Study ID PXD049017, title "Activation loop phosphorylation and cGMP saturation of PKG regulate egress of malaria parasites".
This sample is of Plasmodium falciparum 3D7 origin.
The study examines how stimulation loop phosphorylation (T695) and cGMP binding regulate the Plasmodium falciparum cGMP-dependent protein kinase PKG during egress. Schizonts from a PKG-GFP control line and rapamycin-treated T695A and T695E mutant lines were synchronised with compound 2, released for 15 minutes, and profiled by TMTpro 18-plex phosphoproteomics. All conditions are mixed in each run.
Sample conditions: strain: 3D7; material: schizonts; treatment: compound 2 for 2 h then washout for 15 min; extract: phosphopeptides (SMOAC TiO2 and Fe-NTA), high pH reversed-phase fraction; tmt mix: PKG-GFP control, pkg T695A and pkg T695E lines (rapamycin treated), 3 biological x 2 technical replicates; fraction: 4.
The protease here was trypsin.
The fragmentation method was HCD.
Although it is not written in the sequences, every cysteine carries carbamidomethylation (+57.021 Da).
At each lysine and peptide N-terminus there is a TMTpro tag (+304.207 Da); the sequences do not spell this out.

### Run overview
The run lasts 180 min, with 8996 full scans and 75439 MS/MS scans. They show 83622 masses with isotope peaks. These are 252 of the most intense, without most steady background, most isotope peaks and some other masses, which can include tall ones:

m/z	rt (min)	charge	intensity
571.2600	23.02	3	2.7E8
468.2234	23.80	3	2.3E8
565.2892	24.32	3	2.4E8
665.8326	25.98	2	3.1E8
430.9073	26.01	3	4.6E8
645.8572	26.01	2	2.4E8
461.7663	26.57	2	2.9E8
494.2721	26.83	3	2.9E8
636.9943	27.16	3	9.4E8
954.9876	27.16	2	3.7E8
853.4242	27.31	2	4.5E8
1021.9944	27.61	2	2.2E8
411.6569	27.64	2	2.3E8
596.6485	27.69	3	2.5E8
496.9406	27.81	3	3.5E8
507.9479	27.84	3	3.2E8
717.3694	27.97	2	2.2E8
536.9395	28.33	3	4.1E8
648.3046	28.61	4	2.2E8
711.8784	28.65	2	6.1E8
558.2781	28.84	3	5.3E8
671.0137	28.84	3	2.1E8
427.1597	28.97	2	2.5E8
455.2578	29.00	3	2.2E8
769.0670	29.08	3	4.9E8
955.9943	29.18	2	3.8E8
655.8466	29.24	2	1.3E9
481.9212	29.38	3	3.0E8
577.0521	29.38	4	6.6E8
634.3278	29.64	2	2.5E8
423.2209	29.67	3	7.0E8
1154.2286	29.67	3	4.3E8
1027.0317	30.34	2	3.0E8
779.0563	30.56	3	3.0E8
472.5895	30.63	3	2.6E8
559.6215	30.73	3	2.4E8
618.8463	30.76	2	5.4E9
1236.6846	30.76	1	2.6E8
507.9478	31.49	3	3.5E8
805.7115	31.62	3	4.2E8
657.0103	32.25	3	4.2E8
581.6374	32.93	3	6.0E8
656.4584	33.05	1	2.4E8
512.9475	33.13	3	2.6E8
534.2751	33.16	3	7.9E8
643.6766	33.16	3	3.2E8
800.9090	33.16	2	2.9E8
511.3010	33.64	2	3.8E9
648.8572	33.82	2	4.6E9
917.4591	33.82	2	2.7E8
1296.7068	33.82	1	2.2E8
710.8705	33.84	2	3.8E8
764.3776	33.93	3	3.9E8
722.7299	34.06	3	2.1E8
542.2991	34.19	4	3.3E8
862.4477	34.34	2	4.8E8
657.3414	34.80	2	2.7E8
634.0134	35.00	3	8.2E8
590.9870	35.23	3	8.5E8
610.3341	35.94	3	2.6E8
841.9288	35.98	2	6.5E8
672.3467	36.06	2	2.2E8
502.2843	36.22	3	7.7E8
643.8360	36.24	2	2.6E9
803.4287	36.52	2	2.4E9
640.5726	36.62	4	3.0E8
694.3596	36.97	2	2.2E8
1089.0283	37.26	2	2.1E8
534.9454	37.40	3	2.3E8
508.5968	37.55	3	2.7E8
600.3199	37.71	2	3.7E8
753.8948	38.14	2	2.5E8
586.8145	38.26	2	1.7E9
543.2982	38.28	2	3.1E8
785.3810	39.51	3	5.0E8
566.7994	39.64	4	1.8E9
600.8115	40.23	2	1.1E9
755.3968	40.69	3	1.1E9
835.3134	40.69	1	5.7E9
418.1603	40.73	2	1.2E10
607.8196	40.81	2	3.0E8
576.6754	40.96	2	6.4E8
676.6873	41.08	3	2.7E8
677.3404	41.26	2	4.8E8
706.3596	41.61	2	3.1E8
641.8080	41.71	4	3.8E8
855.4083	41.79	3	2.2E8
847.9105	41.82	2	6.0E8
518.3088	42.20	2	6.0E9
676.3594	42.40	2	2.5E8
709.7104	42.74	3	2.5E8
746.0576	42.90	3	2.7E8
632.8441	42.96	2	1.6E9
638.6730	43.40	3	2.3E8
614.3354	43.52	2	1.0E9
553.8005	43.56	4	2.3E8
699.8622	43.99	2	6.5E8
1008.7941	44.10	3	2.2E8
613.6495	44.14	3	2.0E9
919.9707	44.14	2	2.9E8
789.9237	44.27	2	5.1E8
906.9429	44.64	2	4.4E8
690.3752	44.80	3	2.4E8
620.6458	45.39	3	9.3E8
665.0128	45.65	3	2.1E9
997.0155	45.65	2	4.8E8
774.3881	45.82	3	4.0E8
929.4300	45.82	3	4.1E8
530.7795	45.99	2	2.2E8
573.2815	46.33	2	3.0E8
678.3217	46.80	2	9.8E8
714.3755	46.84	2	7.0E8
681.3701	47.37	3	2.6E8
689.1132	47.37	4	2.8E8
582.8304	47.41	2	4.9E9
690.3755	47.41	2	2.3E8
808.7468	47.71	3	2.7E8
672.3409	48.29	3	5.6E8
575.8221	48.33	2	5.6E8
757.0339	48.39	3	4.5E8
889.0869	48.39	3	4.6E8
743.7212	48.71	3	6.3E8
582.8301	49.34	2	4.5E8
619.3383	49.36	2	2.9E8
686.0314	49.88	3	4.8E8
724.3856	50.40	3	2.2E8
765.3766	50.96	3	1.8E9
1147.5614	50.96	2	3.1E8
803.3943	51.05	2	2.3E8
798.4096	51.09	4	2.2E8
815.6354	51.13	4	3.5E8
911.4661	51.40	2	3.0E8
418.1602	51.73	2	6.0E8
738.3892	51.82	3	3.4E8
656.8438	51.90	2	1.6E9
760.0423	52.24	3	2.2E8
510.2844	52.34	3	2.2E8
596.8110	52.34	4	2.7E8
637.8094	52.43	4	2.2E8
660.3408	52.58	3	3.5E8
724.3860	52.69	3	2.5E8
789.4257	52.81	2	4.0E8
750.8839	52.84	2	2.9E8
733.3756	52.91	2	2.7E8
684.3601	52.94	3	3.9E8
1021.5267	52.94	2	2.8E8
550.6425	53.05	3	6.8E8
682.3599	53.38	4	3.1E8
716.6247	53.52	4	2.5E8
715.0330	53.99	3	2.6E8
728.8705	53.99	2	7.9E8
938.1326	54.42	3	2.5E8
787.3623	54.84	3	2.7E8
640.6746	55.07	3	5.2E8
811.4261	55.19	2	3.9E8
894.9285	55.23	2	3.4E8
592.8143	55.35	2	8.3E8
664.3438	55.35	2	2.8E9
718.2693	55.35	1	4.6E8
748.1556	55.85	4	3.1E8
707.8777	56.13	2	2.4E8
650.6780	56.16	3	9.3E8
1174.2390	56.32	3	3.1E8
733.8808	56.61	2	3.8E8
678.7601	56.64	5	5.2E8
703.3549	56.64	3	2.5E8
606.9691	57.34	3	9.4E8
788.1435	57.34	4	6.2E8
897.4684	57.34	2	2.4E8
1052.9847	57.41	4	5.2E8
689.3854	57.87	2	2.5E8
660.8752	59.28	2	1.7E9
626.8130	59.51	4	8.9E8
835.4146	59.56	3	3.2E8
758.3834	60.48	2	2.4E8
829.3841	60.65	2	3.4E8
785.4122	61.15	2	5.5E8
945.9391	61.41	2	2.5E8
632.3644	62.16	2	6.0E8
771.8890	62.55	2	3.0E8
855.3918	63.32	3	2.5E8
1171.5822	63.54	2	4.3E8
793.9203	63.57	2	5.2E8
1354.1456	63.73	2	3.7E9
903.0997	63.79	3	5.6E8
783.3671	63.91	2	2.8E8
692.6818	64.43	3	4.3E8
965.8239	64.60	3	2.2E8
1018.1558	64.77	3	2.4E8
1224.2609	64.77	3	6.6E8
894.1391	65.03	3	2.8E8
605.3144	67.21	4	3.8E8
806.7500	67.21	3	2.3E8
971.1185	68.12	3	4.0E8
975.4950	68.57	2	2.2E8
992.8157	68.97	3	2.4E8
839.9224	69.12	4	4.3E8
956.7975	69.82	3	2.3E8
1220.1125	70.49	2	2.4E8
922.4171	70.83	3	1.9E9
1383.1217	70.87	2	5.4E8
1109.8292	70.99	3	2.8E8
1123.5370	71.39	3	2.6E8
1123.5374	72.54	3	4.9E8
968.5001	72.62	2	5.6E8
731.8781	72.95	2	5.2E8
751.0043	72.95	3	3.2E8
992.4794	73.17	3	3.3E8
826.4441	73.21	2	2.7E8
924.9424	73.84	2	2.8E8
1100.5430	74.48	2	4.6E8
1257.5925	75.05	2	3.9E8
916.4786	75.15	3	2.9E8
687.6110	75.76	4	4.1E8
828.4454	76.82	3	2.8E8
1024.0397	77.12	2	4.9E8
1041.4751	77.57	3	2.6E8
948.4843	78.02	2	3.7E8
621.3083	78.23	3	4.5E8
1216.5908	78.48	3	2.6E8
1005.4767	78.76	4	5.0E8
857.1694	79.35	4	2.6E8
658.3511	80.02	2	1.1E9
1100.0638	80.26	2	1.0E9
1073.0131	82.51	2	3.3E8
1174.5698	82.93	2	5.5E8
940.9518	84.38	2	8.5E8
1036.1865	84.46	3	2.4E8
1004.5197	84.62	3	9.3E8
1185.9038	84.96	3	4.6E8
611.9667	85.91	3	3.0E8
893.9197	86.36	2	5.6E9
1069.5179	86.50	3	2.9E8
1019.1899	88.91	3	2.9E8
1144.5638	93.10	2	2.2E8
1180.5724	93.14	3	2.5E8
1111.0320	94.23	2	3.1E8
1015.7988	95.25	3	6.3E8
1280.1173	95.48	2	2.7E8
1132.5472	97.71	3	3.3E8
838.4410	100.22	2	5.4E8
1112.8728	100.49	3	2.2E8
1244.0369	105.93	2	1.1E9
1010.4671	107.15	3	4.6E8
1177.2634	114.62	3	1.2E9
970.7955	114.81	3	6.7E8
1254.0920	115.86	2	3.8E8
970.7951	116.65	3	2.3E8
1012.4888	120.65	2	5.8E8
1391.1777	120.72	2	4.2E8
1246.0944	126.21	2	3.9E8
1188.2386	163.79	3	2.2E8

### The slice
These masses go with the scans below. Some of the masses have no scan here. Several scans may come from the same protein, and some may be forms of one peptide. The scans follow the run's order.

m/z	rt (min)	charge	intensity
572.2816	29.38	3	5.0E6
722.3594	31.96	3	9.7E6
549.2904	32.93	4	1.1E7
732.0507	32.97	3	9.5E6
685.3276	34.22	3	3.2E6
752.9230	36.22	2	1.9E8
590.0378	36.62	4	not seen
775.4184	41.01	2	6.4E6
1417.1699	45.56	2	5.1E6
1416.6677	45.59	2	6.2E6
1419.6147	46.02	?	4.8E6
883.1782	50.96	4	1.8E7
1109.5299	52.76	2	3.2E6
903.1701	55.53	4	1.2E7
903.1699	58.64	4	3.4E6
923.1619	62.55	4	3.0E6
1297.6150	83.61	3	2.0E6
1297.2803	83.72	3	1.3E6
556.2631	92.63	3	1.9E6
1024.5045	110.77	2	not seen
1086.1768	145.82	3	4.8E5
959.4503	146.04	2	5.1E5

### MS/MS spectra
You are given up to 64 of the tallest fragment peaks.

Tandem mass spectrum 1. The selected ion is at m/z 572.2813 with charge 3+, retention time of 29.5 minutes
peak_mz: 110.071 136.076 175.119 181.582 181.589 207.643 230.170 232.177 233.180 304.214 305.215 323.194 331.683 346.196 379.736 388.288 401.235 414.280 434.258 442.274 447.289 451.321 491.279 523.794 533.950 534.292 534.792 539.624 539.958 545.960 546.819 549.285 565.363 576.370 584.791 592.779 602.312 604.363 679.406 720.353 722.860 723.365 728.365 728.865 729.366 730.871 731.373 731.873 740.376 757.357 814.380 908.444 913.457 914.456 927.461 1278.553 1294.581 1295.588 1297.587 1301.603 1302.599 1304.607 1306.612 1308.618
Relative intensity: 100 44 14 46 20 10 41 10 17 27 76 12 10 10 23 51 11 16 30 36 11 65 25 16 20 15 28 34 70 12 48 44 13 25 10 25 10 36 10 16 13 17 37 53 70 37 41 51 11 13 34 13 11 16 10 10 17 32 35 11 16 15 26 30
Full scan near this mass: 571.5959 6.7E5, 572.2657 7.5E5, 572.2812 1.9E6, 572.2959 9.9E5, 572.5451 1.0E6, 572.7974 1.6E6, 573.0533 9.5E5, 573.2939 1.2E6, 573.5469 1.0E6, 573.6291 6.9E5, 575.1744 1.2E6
Fragment ions:
- cleaved tag, 305.215
- y1, 451.321
- Y immonium, 136.076
- b2, 549.285
- prec-H3PO4+++, 539.624
- b1, 434.258
- y6-H3PO4++, 534.792
- y2++, 304.214
Proposed sequence: EDYNS[Phospho]DRK
Match confidence: 0.50

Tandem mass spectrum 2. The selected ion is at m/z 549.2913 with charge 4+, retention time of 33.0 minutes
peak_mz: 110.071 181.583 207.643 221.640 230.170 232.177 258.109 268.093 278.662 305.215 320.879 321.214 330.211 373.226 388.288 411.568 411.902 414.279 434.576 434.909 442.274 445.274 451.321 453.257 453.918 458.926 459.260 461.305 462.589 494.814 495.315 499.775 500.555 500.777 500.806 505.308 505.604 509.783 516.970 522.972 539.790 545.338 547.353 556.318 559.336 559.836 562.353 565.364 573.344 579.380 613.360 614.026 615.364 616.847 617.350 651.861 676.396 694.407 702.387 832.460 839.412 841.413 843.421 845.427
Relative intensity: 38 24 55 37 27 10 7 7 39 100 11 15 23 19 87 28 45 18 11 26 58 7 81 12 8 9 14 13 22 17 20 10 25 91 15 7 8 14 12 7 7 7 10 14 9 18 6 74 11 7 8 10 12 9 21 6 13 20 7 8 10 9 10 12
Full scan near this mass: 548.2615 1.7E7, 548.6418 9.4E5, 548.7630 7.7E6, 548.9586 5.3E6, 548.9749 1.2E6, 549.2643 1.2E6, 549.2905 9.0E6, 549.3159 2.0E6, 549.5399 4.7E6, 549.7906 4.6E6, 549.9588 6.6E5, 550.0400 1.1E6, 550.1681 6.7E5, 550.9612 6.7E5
Fragment ions:
- cleaved tag, 305.215
- y1, 451.321
- y2, 565.364
- b1, 442.274
- b2++, 278.662
- H immonium, 110.071
- b1++, 221.640
- b5+++, 411.568
- b3+++, 330.211
- y3, 694.407
- b3++ 13C, 495.315
- b4+++, 373.226
- a1, 414.279
- b3++, 494.814
- b2, 556.318
- y3-H2O, 676.396
- y2-H2O, 547.353
- b5++, 616.847
- b4++, 559.336
Proposed sequence: HNKEDS[Phospho]TENK
Match confidence: 0.75
Competing matches: HNKEDST[Phospho]ENK (prob. 0.20)
Positional isomers that this scan does not fully resolve.

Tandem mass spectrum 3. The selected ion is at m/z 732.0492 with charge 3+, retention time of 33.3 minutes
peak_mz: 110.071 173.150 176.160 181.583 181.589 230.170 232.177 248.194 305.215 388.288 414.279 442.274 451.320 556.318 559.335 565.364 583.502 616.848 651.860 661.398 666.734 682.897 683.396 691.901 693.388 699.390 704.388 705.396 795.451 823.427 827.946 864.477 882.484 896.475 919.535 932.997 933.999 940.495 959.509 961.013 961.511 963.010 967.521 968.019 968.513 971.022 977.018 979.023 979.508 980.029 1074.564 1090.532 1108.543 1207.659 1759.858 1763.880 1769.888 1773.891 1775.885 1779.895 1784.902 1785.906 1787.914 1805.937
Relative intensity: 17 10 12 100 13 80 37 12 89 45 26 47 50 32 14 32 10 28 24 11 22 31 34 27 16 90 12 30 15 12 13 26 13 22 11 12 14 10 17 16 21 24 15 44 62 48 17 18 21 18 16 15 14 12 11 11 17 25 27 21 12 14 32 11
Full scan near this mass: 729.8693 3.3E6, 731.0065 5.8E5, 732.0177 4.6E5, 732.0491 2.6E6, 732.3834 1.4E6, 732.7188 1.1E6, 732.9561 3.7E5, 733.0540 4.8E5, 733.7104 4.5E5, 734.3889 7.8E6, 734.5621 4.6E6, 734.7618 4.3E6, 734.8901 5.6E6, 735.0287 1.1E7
Fragment ions:
- prec-H3PO4+++, 699.390
- cleaved tag, 305.215
- y1, 451.320
- b1, 442.274
- y2, 565.364
- b2, 556.318
- b5++, 616.848
- a1, 414.279
- y5-H3PO4, 864.477
- y6-H3PO4, 979.508
- H immonium, 110.071
- y4, 795.451
- b4++, 559.335
- y7-H3PO4, 1108.543
- y9-H3PO4++, 827.946
- b9-H3PO4++, 823.427
Proposed sequence: HNKEDS[Phospho]TENK
Match confidence: 0.90
Competing matches: HNKEDST[Phospho]ENK (prob. 0.05)
Positional isomers that this scan does not fully resolve.

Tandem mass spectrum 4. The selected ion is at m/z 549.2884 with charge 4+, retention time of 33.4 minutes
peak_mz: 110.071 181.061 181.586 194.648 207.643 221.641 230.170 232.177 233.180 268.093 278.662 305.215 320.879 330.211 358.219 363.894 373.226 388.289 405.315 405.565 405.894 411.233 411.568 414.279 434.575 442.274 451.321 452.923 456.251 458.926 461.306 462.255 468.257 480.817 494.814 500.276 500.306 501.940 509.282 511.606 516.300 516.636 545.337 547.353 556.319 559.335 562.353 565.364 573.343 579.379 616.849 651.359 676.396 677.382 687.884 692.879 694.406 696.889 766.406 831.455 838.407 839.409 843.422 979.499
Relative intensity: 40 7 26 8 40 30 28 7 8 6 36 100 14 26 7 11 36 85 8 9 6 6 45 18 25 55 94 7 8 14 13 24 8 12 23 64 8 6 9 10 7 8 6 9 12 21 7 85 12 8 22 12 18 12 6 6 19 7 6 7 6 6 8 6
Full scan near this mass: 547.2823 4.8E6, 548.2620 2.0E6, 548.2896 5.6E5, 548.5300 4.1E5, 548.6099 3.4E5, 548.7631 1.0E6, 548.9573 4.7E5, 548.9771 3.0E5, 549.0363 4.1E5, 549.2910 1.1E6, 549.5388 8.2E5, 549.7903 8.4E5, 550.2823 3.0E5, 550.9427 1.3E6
Same neutral mass as scan 3, at another charge and at about the same time. Shared peaks include scan 3's b1, b2, b4++, b5++, y1 and y2.
Fragment ions:
- cleaved tag, 305.215
- y1, 451.321
- y2, 565.364
- b1, 442.274
- b5+++, 411.568
- H immonium, 110.071
- b4+++, 373.226
- b2++, 278.662
- b1++, 221.641
- b3+++, 330.211
- b3++, 494.814
- b5++, 616.849
- b4++, 559.335
- y3, 694.406
- a1, 414.279
- y3-H2O, 676.396
- y3-NH3, 677.382
- b6-H3PO4++, 651.359
- b2, 556.319
- y2-H2O, 547.353
- int. KE, 562.353
- b8-H3PO4++, 766.406
- y6-H3PO4, 979.499
Proposed sequence: HNKEDS[Phospho]TENK
Match confidence: 0.95

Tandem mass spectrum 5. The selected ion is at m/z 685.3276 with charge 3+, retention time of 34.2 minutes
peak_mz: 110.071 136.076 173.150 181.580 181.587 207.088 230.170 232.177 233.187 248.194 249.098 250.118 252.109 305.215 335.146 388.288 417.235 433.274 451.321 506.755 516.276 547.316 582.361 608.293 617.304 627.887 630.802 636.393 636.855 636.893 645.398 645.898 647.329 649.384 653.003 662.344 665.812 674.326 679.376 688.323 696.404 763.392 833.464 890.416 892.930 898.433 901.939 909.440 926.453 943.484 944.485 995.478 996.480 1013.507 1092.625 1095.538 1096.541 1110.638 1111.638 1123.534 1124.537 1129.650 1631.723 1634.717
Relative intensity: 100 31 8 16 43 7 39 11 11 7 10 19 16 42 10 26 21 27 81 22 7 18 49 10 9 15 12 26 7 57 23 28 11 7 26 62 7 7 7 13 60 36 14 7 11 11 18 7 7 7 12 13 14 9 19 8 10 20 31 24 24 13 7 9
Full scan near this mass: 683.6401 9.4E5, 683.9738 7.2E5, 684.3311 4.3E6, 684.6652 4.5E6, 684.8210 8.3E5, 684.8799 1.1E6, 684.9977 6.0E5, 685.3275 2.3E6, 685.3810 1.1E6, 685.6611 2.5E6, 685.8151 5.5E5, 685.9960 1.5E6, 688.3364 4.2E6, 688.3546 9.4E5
Fragment ions:
- H immonium, 110.071
- y1, 451.321
- b3, 662.344
- y3, 696.404
- y2, 582.361
- cleaved tag, 305.215
- b4, 763.392
- Y immonium, 136.076
- b1, 433.274
- b7-H3PO4 13C, 1124.537
- b7-H3PO4, 1123.534
- y4++, 417.235
- b2, 547.316
- int. HN, 252.109
- b6-H3PO4 13C, 996.480
- y4, 833.464
- b6-H3PO4, 995.478
- b8-H3PO4++, 630.802
- y3-NH3, 679.376
- b5, 926.453
Proposed sequence: QNDTYS[Phospho]QHNMK
Match confidence: 0.99

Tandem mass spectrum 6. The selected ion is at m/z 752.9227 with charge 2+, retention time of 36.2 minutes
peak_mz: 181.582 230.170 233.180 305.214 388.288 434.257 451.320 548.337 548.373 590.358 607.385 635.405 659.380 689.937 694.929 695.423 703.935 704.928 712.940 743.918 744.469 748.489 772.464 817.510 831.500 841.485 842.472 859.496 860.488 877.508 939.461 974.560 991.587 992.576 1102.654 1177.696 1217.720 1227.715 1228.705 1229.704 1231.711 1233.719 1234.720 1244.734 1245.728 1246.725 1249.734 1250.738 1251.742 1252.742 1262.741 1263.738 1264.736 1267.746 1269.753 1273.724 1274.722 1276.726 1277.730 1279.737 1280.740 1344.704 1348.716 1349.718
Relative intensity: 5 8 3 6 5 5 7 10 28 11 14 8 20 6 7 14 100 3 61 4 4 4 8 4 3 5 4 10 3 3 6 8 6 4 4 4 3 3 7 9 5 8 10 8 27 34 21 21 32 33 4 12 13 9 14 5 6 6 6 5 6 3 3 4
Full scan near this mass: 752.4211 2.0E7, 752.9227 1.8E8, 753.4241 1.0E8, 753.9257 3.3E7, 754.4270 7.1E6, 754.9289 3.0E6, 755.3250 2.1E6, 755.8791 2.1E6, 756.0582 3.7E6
Fragment ions: none
Proposed sequence: not identified

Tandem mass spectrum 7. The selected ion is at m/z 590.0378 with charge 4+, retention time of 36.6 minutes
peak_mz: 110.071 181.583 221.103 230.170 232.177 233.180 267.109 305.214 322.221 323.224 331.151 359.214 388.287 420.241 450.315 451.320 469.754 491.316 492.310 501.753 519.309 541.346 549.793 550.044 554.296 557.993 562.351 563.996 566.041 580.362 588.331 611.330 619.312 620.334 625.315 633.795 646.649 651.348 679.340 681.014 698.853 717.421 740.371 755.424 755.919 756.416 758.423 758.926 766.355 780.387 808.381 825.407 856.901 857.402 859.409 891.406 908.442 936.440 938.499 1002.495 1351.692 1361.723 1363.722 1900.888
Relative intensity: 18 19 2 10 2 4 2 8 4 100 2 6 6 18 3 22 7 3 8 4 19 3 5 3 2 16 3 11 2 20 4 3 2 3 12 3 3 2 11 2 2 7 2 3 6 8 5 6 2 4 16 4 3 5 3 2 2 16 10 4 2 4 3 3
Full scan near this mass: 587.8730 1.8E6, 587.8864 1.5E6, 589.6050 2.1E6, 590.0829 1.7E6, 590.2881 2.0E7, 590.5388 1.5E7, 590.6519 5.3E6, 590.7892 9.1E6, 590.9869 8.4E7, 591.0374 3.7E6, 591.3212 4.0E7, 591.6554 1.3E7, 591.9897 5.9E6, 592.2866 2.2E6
Fragment ions: none
Proposed sequence: no peptide assigned

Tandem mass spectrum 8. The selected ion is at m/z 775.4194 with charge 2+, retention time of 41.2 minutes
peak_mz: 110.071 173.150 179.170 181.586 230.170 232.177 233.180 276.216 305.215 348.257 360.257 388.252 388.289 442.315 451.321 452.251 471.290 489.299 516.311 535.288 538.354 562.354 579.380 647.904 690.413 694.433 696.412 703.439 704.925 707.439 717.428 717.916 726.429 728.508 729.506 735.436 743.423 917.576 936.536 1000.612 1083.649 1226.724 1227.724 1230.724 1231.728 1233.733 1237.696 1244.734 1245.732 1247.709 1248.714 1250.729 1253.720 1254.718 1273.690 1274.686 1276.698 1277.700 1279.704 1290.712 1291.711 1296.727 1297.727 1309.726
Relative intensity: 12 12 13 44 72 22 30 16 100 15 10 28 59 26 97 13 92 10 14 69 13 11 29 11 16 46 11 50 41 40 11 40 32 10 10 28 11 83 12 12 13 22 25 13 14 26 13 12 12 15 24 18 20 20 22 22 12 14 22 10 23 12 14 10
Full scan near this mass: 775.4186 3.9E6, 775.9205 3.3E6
Fragment ions:
- cleaved tag, 305.215
- y1, 451.321
- y5, 917.576
- b2-H3PO4, 535.288
- y3, 707.439
- prec-H3PO4++, 726.429
- y2, 579.380
- y3-NH3, 690.413
- b1, 452.251
- y6-H3PO4, 1000.612
- y2-NH3, 562.354
- prec-CH4SO++, 743.423
Proposed sequence: M[Oxidation]T[Phospho]PIQQK
Match confidence: 0.99

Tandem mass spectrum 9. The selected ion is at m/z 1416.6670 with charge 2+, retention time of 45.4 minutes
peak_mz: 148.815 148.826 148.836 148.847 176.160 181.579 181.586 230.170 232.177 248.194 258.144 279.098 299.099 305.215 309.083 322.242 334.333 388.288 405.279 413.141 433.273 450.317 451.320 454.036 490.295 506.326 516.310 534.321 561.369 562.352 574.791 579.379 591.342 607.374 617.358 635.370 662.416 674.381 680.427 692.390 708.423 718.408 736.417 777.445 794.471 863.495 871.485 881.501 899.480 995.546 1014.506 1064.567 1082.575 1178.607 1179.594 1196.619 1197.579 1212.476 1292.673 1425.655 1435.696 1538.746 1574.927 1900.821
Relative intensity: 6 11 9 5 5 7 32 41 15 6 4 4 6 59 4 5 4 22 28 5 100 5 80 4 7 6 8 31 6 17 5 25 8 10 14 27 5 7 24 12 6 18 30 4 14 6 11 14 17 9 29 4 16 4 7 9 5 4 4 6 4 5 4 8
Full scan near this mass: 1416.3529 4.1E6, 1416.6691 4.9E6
Fragment ions:
- b1, 433.273
- y1, 451.320
- cleaved tag, 305.215
- b2, 534.321
- b4, 736.417
- b6, 1014.506
- a1, 405.279
- b3, 635.370
- y2, 579.379
- y3, 680.427
- b4-H2O, 718.408
- b5, 899.480
- y2-NH3, 562.352
- y7, 1082.575
- b3-H2O, 617.358
- y5, 881.501
- y4, 794.471
- a5, 871.485
- a3, 607.374
- y6, 995.546
- y8, 1196.619
- b2-H2O, 516.310
- y8-NH3, 1179.594
- y2-H2O, 561.369
- a4, 708.423
- y5-H2O, 863.495
- a2, 506.326
- b10-H3PO4, 1425.655
- b8-H3PO4, 1197.579
- b11-H3PO4, 1538.746
- y3-H2O, 662.416
- y4-NH3, 777.445
- y7-H2O, 1064.567
- int. YD, 279.098
- y8-H2O, 1178.607
- y9-NH3, 1292.673
Proposed sequence: QTTTYDS[Phospho]NNNINSNSNTQK
Match confidence: 0.99

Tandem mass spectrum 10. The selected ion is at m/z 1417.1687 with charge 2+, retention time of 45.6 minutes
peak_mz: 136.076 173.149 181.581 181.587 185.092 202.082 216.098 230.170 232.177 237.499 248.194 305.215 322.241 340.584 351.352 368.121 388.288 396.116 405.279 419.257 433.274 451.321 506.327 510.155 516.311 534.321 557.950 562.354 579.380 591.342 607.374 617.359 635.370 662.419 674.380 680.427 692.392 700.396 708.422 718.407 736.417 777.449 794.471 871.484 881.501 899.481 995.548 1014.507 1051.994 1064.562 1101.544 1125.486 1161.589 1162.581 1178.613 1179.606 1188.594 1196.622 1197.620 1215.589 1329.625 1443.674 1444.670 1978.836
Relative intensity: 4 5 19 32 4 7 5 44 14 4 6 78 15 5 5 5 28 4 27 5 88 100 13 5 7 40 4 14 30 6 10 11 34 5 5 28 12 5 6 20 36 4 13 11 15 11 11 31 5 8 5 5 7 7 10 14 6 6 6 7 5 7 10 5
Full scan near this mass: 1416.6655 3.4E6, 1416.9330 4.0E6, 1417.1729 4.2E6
Fragment ions:
- y1, 451.321
- b1, 433.274
- cleaved tag, 305.215
- b2, 534.321
- b4, 736.417
- b3, 635.370
- b6, 1014.507
- y2, 579.380
- y3, 680.427
- a1, 405.279
- b4-H2O, 718.407
- y5, 881.501
- y2-NH3, 562.354
- y8-H3PO4 13C, 1179.606
- y4, 794.471
- a2, 506.327
- b3-H2O, 617.359
- y6, 995.548
- a5, 871.484
- b5, 899.481
- y8-H3PO4, 1178.613
- b10 13C, 1444.670
- a3, 607.374
- y7-H3PO4, 1064.562
- b10, 1443.674
- int. SN, 202.082
- b8, 1215.589
- b2-H2O, 516.311
- a4, 708.422
- b7, 1101.544
- b9, 1329.625
- int. NT, 216.098
- y3-H2O, 662.419
- Y immonium, 136.076
- y4-NH3, 777.449
Proposed sequence: QTTTYDSNNNINS[Phospho]NSNTQK via the M+1 peak
Match confidence: 0.98

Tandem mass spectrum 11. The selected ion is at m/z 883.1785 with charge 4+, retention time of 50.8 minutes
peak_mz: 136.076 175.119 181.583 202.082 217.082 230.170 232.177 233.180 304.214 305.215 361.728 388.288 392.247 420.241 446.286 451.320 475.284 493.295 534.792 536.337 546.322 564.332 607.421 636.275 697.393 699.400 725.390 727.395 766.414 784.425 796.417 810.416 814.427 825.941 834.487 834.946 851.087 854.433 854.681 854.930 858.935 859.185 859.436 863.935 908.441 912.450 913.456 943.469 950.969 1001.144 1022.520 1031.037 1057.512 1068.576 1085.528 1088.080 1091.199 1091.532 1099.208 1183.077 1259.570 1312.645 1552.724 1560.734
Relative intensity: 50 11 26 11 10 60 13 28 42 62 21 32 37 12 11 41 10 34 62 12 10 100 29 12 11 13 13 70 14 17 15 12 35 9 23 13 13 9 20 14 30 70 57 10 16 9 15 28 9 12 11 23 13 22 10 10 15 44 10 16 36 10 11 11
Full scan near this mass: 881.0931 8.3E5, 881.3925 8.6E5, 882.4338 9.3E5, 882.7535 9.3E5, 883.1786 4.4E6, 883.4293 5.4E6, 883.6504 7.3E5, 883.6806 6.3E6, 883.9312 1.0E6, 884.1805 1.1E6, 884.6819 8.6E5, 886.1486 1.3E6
Fragment ions:
- b3, 564.332
- b4, 727.395
- y6-H3PO4++, 534.792
- cleaved tag, 305.215
- Y immonium, 136.076
- y2++, 304.214
- y1, 451.320
- b1, 392.247
- b9, 1259.570
- b5, 814.427
- b2, 493.295
- y2, 607.421
- b6, 943.469
- y6-H3PO4, 1068.576
- y3++, 361.728
- b5-H2O, 796.417
- y9-NH3++, 913.456
- a4, 699.400
- b7, 1057.512
- a3, 536.337
- y21-H2O++, 1560.734
- int. NS, 202.082
- b2-H2O, 475.284
- int. SE, 217.082
- y8-H3PO4, 1312.645
- b3-H2O, 546.322
Proposed sequence: STAYSENSDISNNKEDYNS[Phospho]DRK
Match confidence: 0.99

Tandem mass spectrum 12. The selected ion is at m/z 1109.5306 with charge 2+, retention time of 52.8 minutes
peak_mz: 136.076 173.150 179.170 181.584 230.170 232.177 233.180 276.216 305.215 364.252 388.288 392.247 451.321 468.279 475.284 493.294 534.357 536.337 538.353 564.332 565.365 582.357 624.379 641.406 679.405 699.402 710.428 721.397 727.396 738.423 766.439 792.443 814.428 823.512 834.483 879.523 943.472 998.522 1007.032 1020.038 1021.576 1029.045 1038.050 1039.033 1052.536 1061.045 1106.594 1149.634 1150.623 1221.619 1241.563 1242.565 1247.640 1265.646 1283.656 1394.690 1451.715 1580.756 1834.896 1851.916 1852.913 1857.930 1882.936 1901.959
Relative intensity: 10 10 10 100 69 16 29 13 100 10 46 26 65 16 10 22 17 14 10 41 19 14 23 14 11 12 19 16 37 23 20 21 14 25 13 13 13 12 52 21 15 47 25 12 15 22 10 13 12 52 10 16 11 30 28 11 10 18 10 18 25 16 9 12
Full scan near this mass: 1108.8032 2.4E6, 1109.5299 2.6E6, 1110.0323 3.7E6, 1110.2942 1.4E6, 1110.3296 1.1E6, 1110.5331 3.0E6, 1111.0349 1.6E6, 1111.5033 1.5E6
Compared with scan 11, this peptide measures about 1311.64 Da lighter. The peaks in common include scan 11's b1, b2, b3, b4, b5, b6 and y1.
Fragment ions:
- cleaved tag, 305.215
- y1, 451.321
- b3, 564.332
- b4, 727.396
- b1, 392.247
- b2, 493.294
- y4, 766.439
- y2, 565.365
- b5, 814.428
- a3, 536.337
- y5, 879.523
- b6, 943.472
- a4, 699.402
- y3, 679.405
- a1, 364.252
- b2-H2O, 475.284
- b9-H3PO4, 1241.563
- Y immonium, 136.076
Proposed sequence: STAYSENS[Phospho]DISNNK
Match confidence: 0.99

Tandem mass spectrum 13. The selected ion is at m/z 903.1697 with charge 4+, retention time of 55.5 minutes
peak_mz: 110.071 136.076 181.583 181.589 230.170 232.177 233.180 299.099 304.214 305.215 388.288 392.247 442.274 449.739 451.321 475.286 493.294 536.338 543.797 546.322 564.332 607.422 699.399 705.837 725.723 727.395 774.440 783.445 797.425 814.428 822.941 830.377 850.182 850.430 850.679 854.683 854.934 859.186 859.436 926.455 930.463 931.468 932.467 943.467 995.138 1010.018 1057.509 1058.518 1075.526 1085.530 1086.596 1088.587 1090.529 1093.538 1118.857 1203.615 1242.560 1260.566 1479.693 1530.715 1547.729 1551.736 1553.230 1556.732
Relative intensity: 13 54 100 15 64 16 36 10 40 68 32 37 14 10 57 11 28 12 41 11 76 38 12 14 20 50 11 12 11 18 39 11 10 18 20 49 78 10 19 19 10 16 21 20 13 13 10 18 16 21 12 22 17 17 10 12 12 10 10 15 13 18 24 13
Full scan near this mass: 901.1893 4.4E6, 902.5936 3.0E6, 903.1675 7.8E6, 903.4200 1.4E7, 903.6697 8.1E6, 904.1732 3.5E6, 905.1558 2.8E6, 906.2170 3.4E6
Relative to scan 11, the neutral mass is about 79.96 Da heavier. The peaks in common include scan 11's b3, b4, b5, b6, b7, y1, y2 and y2++.
Fragment ions:
- b3, 564.332
- cleaved tag, 305.215
- y1, 451.321
- Y immonium, 136.076
- b4, 727.395
- y6++, 543.797
- y2++, 304.214
- y2, 607.422
- b1, 392.247
- b2, 493.294
- b6, 943.467
- b5, 814.428
- a3, 536.338
- a4, 699.399
- y6, 1086.596
- b2-H2O, 475.286
- b3-H2O, 546.322
- b7, 1057.509
Proposed sequence: STAYSENS[Phospho]DIS[Phospho]NNKEDYNSDRK
Match confidence: 0.85

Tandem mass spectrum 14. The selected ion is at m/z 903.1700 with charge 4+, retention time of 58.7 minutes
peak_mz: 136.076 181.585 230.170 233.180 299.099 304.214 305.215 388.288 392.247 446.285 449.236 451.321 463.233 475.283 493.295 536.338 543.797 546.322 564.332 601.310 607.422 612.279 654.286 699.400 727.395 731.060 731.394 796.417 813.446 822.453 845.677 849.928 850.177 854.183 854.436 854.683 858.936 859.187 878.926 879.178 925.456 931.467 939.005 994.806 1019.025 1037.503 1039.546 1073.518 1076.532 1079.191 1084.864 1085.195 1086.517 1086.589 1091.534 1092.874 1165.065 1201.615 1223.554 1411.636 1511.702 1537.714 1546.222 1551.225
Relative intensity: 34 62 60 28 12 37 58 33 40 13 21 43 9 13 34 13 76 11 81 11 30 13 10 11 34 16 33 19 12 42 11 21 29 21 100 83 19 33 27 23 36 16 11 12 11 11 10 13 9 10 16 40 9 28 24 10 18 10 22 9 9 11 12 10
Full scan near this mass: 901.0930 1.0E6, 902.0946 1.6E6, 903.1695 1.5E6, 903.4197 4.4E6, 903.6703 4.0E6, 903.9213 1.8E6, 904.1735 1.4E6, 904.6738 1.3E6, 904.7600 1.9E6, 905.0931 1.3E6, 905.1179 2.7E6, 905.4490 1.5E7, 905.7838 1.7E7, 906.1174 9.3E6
The same precursor as scan 13, but 3 min later. A modification may sit on another residue here, which would move the fragments between the two sites. Recurring here: that scan's b2, b3, b4, y1, y2, y2++, y6 and y6++.
Fragment ions:
- b3, 564.332
- y6++, 543.797
- cleaved tag, 305.215
- y1, 451.321
- b1, 392.247
- y2++, 304.214
- b6-H3PO4, 925.456
- Y immonium, 136.076
- b4, 727.395
- b2, 493.295
- y13+++ 13C, 731.394
- y2, 607.422
- y6, 1086.589
- b5-H3PO4, 796.417
- y13+++, 731.060
- b2-H2O, 475.283
- a3, 536.338
- y10++, 939.005
- y7++, 601.310
- a4, 699.400
- b3-H2O, 546.322
- y12++, 1039.546
- y7, 1201.615
Proposed sequence: STAYS[Phospho]ENS[Phospho]DISNNKEDYNSDRK
Match confidence: 0.85
Competing matches: STAYS[Phospho]ENSDIS[Phospho]NNKEDYNSDRK (prob. 0.15)
Positional isomers that this scan does not fully resolve.

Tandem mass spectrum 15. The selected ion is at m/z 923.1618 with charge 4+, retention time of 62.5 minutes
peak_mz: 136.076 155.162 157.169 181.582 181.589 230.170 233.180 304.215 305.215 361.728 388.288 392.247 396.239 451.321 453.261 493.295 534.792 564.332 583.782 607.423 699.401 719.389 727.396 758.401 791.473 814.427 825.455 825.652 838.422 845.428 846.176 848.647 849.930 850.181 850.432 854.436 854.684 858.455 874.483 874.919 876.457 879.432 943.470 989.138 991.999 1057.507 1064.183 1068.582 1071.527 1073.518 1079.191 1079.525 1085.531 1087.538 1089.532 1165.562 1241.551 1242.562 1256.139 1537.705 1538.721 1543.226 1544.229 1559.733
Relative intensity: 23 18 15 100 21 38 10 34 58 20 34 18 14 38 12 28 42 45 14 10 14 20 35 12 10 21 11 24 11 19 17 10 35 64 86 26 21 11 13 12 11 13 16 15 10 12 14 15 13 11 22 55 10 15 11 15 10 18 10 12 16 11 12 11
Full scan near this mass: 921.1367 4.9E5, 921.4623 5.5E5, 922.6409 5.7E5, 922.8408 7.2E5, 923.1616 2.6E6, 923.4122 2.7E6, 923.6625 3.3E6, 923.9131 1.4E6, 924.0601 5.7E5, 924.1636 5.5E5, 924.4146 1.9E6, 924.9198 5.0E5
Relative to scan 14, the neutral mass is about 79.97 Da heavier. Shared peaks include that scan's b1, b2, b3, b4, y1, y2 and y2++. Moved by the same mass, divided by the ion's charge: scan 14's y6++ to 583.782.
Fragment ions:
- cleaved tag, 305.215
- b3, 564.332
- y6-H3PO4++, 534.792
- y1, 451.321
- b4, 727.396
- y2++, 304.215
- b2, 493.295
- Y immonium, 136.076
- b5, 814.427
- y3++, 361.728
- b1, 392.247
- b6, 943.470
- y6-H3PO4, 1068.582
- y4-H3PO4++, 396.239
- a4, 699.401
- y6++, 583.782
- y5-H3PO4++, 453.261
- b7, 1057.507
- y2, 607.423
- b9-H3PO4, 1241.551
- y4-H3PO4, 791.473
Proposed sequence: STAYSENS[Phospho]DIS[Phospho]NNKEDYNS[Phospho]DRK
Match confidence: 0.99

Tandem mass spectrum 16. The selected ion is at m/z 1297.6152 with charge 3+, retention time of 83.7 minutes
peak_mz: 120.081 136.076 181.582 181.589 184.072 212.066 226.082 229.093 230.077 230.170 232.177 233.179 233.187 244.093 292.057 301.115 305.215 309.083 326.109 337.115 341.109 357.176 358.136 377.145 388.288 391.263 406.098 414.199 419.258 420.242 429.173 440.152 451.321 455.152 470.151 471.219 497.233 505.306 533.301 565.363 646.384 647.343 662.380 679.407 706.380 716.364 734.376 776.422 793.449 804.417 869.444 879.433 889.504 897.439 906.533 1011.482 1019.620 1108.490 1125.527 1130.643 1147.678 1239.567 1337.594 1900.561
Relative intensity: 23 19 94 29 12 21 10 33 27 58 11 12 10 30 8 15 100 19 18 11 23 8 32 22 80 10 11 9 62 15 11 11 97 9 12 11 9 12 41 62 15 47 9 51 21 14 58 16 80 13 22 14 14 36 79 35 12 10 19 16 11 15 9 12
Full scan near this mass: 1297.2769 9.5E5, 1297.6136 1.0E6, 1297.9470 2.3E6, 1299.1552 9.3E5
Fragment ions:
- cleaved tag, 305.215
- y1, 451.321
- y4, 793.449
- y5, 906.533
- y2, 565.363
- b1, 419.258
- b4, 734.376
- y3, 679.407
- b3, 647.343
- b2, 533.301
- b5, 897.439
- b6, 1011.482
- int. NN, 229.093
- int. NNE, 358.136
- int. NE, 244.093
- int. ND, 230.077
- F immonium, 120.081
- a5, 869.444
- int. NDF, 377.145
- a4, 706.380
- Y immonium, 136.076
- b7, 1125.527
- y4-NH3, 776.422
- y7-NH3, 1130.643
- int. AND, 301.115
- b8, 1239.567
- y5-NH3, 889.504
- b5-H2O, 879.433
- b4-H2O, 716.364
- y6, 1019.620
- a2, 505.306
- int. NDQI, 471.219
- int. ANDQ, 429.173
- y7, 1147.678
- int. NE-H2O, 226.082
- a1, 391.263
- b7-NH3, 1108.490
- y3-NH3, 662.380
- int. LAND, 414.199
- int. DQI, 357.176
Proposed sequence: NNNSYNNNNNNNEENDFLANDQIINNNK via the M+1 peak
Match confidence: 0.85

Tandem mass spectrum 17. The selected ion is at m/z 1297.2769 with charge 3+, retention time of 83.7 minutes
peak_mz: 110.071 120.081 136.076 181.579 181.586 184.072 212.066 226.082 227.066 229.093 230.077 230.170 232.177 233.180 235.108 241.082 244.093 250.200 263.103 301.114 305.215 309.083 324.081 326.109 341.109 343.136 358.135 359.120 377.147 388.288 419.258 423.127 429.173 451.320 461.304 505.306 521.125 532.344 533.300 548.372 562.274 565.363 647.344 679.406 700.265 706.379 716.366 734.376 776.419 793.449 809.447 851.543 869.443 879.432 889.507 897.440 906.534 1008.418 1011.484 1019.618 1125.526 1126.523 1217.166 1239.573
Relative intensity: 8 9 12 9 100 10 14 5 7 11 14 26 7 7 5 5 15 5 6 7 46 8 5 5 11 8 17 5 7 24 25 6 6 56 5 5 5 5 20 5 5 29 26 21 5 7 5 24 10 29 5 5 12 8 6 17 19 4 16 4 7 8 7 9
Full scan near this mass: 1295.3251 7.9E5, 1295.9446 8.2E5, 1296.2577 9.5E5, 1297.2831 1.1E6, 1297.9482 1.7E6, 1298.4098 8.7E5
Fragment ions:
- y1, 451.320
- cleaved tag, 305.215
- y2, 565.363
- y4, 793.449
- b3, 647.344
- b1, 419.258
- b4, 734.376
- y3, 679.406
- b2, 533.300
- y5, 906.534
- b5, 897.440
- int. NNE, 358.135
- b6, 1011.484
- int. NE, 244.093
- int. ND, 230.077
- a5, 869.443
- Y immonium, 136.076
- int. END-H2O, 341.109
- int. NN, 229.093
- y4-NH3, 776.419
- F immonium, 120.081
- b8, 1239.573
- b5-H2O, 879.432
- b7 13C, 1126.523
- int. NNN, 343.136
- int. AND, 301.114
- b7, 1125.526
- a4, 706.379
- int. NDF, 377.147
- int. DF, 263.103
- y5-NH3, 889.507
- int. ANDQ, 429.173
- int. DF-CO, 235.108
- a2, 505.306
- int. END, 359.120
- int. NE-H2O, 226.082
- b4-H2O, 716.366
- y6, 1019.618
Proposed sequence: NNNSYNNNNNNNEENDFLANDQIINNNK
Match confidence: 0.99

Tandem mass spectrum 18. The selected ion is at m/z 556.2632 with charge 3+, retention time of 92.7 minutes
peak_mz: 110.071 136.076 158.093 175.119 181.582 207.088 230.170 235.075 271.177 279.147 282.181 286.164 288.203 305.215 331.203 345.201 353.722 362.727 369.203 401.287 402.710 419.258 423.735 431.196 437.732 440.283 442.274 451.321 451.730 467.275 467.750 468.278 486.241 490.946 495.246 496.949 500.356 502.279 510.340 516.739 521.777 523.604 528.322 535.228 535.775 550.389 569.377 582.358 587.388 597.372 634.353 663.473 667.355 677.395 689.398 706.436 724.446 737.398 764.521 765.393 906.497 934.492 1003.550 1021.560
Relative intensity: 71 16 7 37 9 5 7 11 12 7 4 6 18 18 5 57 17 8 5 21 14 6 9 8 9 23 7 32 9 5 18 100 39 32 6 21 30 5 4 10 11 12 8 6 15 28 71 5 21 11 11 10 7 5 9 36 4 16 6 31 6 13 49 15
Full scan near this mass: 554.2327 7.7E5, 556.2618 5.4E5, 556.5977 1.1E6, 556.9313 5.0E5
Fragment ions:
- b1, 468.278
- H immonium, 110.071
- y5-H3PO4, 569.377
- y1, 175.119
- y6-H3PO4, 706.436
- b4-H3PO4, 765.393
- y4, 500.356
- a1, 440.283
- y3, 401.287
- cleaved tag, 305.215
- y2, 288.203
- y6-H3PO4++, 353.722
- Y immonium, 136.076
- y6++, 402.710
- y2-NH3, 271.177
- prec-H3PO4+++, 523.604
- b3-H3PO4, 634.353
- b5-H3PO4++, 451.730
- y5, 667.355
- y1-NH3, 158.093
- b6-H3PO4++, 535.228
Proposed sequence: YPS[Phospho]MHS[Phospho]VILR
Match confidence: 0.99

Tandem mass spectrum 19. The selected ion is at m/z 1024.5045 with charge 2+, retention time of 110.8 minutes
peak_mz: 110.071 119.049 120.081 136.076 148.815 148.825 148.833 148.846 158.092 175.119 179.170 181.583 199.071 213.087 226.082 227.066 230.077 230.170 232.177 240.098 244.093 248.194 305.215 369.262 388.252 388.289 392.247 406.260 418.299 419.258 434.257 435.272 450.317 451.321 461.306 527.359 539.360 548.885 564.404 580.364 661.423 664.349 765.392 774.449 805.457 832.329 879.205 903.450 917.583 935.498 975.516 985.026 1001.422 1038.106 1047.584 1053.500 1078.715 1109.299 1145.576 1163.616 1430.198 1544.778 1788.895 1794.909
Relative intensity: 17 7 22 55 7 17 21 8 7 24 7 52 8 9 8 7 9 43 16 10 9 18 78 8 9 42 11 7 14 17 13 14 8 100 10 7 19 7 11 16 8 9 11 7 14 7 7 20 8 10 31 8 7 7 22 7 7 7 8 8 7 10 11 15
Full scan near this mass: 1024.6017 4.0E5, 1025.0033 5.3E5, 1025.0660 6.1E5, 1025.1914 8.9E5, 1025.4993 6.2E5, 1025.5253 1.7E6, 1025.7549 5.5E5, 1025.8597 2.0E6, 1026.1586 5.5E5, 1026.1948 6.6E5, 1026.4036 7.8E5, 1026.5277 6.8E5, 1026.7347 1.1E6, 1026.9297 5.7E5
Fragment ions:
- cleaved tag, 305.215
- prec-H3PO4++, 975.516
- y1, 175.119
- F immonium, 120.081
- y8, 1047.584
- b6-H3PO4, 903.450
- y3, 435.272
- y6, 805.457
- y13-H3PO4, 1544.778
- b8-H3PO4, 1145.576
- b6, 1001.422
- b1, 406.260
- y1-NH3, 158.092
Proposed sequence: TAS[Phospho]QNDIEQIEFLR
Match confidence: 0.85

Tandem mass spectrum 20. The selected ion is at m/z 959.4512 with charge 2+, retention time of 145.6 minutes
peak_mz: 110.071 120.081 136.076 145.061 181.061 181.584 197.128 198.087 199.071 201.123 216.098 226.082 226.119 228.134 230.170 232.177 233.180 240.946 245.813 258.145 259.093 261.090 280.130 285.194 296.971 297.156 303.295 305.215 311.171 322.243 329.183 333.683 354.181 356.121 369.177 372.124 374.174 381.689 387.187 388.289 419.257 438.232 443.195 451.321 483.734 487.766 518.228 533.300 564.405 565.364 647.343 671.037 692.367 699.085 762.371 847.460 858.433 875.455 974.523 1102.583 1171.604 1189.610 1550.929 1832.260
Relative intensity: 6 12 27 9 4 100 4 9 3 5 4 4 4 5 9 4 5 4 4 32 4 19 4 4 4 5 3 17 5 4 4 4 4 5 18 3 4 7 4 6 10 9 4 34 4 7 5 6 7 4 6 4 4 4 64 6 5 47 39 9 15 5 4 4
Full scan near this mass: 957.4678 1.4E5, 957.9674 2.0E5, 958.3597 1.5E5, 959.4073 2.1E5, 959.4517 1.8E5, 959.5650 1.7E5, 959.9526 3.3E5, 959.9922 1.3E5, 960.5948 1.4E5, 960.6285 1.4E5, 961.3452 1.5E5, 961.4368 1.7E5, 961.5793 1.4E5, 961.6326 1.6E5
Fragment ions:
- b4, 762.371
- b5, 875.455
- b6, 974.523
- y3-H3PO4, 258.145
- cleaved tag, 305.215
- b8-H2O, 1171.604
- b1, 419.257
- b7, 1102.583
- y2-H3PO4, 145.061
- a5, 847.460
- b3, 647.343
- b2, 533.300
- y5-H3PO4, 518.228
- y3, 356.121
- b5-NH3, 858.433
- b8, 1189.610
- int. QSI-H2O, 311.171
- y4-H3PO4, 387.187
- int. QSI, 329.183
- int. IME, 374.174
Proposed sequence: NNNDLVQSIMELS[Phospho]G
Match confidence: 0.99

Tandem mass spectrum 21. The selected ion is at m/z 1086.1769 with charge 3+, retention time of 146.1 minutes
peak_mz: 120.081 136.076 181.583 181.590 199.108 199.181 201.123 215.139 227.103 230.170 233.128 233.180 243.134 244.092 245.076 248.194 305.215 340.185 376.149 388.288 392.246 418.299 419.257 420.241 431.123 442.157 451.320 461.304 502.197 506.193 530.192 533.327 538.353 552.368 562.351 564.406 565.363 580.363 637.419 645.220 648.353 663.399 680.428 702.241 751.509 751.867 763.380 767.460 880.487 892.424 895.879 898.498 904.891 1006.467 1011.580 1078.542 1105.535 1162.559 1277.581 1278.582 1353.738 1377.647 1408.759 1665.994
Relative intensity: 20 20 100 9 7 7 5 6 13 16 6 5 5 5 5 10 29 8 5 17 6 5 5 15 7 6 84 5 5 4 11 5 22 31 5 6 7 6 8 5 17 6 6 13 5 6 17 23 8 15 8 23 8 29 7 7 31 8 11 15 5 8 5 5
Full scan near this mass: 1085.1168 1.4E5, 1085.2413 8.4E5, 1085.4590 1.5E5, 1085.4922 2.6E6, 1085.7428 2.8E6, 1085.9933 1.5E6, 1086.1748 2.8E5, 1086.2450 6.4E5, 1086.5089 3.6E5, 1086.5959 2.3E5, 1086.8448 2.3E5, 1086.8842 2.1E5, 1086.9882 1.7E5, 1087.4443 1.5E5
Fragment ions:
- y1, 451.320
- y2, 552.368
- b7, 1105.535
- b6, 1006.467
- cleaved tag, 305.215
- y4, 767.460
- y5, 898.498
- b4, 763.380
- b3, 648.353
- b9 13C, 1278.582
- b1, 420.241
- b5, 892.424
- b9, 1277.581
- y5-H2O, 880.487
- b8, 1162.559
- y6, 1011.580
- y3, 680.428
- a1, 392.246
- int. EL-CO, 215.139
- y3-NH3, 663.399
- int. EN, 244.092
- b2, 533.327
- int. EL, 243.134
- int. DE, 245.076
Proposed sequence: DLDDENVGDVS[Phospho]MDDVELIMSQTK
Match confidence: 0.99

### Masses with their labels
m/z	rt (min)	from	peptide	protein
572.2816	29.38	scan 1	EDYNS[Phospho]DRK (only a guess)	Dynamin N-terminal domain-containing protein (Q8IB44), if the peptide is right
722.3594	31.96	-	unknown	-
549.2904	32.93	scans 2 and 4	HNKEDS[Phospho]TENK	Zinc finger protein, putative (Q8IJV1)
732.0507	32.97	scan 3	HNKEDS[Phospho]TENK (site uncertain)	Zinc finger protein, putative (Q8IJV1)
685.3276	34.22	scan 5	QNDTYS[Phospho]QHNMK	Asparagine-rich protein (Q8IKS1)
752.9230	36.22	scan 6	unknown	-
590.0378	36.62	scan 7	unknown	-
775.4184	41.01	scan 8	M[Oxidation]T[Phospho]PIQQK	Zinc finger protein, putative (Q8IJV1)
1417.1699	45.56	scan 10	QTTTYDSNNNINS[Phospho]NSNTQK via the M+1 peak	Asparagine-rich protein (Q8IKS1)
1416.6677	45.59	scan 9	QTTTYDS[Phospho]NNNINSNSNTQK	Asparagine-rich protein (Q8IKS1)
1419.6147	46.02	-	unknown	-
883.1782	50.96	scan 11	STAYSENSDISNNKEDYNS[Phospho]DRK	Dynamin N-terminal domain-containing protein (Q8IB44)
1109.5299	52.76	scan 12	STAYSENS[Phospho]DISNNK	Dynamin N-terminal domain-containing protein (Q8IB44)
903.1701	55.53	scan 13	STAYSENS[Phospho]DIS[Phospho]NNKEDYNSDRK	Dynamin N-terminal domain-containing protein (Q8IB44)
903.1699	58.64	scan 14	STAYS[Phospho]ENS[Phospho]DISNNKEDYNSDRK (site uncertain)	Dynamin N-terminal domain-containing protein (Q8IB44)
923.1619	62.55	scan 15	STAYSENS[Phospho]DIS[Phospho]NNKEDYNS[Phospho]DRK	Dynamin N-terminal domain-containing protein (Q8IB44)
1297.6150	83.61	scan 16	NNNSYNNNNNNNEENDFLANDQIINNNK via the M+1 peak	Asparagine-rich protein (Q8IKS1)
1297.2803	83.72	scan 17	NNNSYNNNNNNNEENDFLANDQIINNNK	Asparagine-rich protein (Q8IKS1)
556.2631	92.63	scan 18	YPS[Phospho]MHS[Phospho]VILR	Asparagine-rich protein (Q8IKS1)
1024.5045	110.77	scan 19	TAS[Phospho]QNDIEQIEFLR	Asparagine-rich protein (Q8IKS1)
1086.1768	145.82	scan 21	DLDDENVGDVS[Phospho]MDDVELIMSQTK	Nascent polypeptide-associated complex subunit alpha, putative (C6KT55)
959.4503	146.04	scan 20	NNNDLVQSIMELS[Phospho]G	Nascent polypeptide-associated complex subunit alpha, putative (C6KT55)

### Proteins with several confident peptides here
- Scans 2, 3, 4 and 8: 2 peptides of Zinc finger protein, putative (PF3D7_1009400, Q8IJV1). These scans cover residues 295-301 and 322-331 of its 362 residues.
- Scans 5, 9, 10, 16, 17, 18 and 19: 5 peptides of Asparagine-rich protein (PF3D7_1455700, Q8IKS1). These scans cover residues 209-247, 677-686, 763-781 and 988-1001 of its 1077 residues.
- Scans 11, 12, 13, 14 and 15: 2 peptides of Dynamin N-terminal domain-containing protein (PF3D7_0821000, Q8IB44). These scans cover residues 29-50 of its 514 residues. Scan 1 may belong here too.
- Scans 20 and 21: 2 peptides of Nascent polypeptide-associated complex subunit alpha, putative (PF3D7_0621800, C6KT55). These scans cover residues 136-158 and 171-184 of its 184 residues.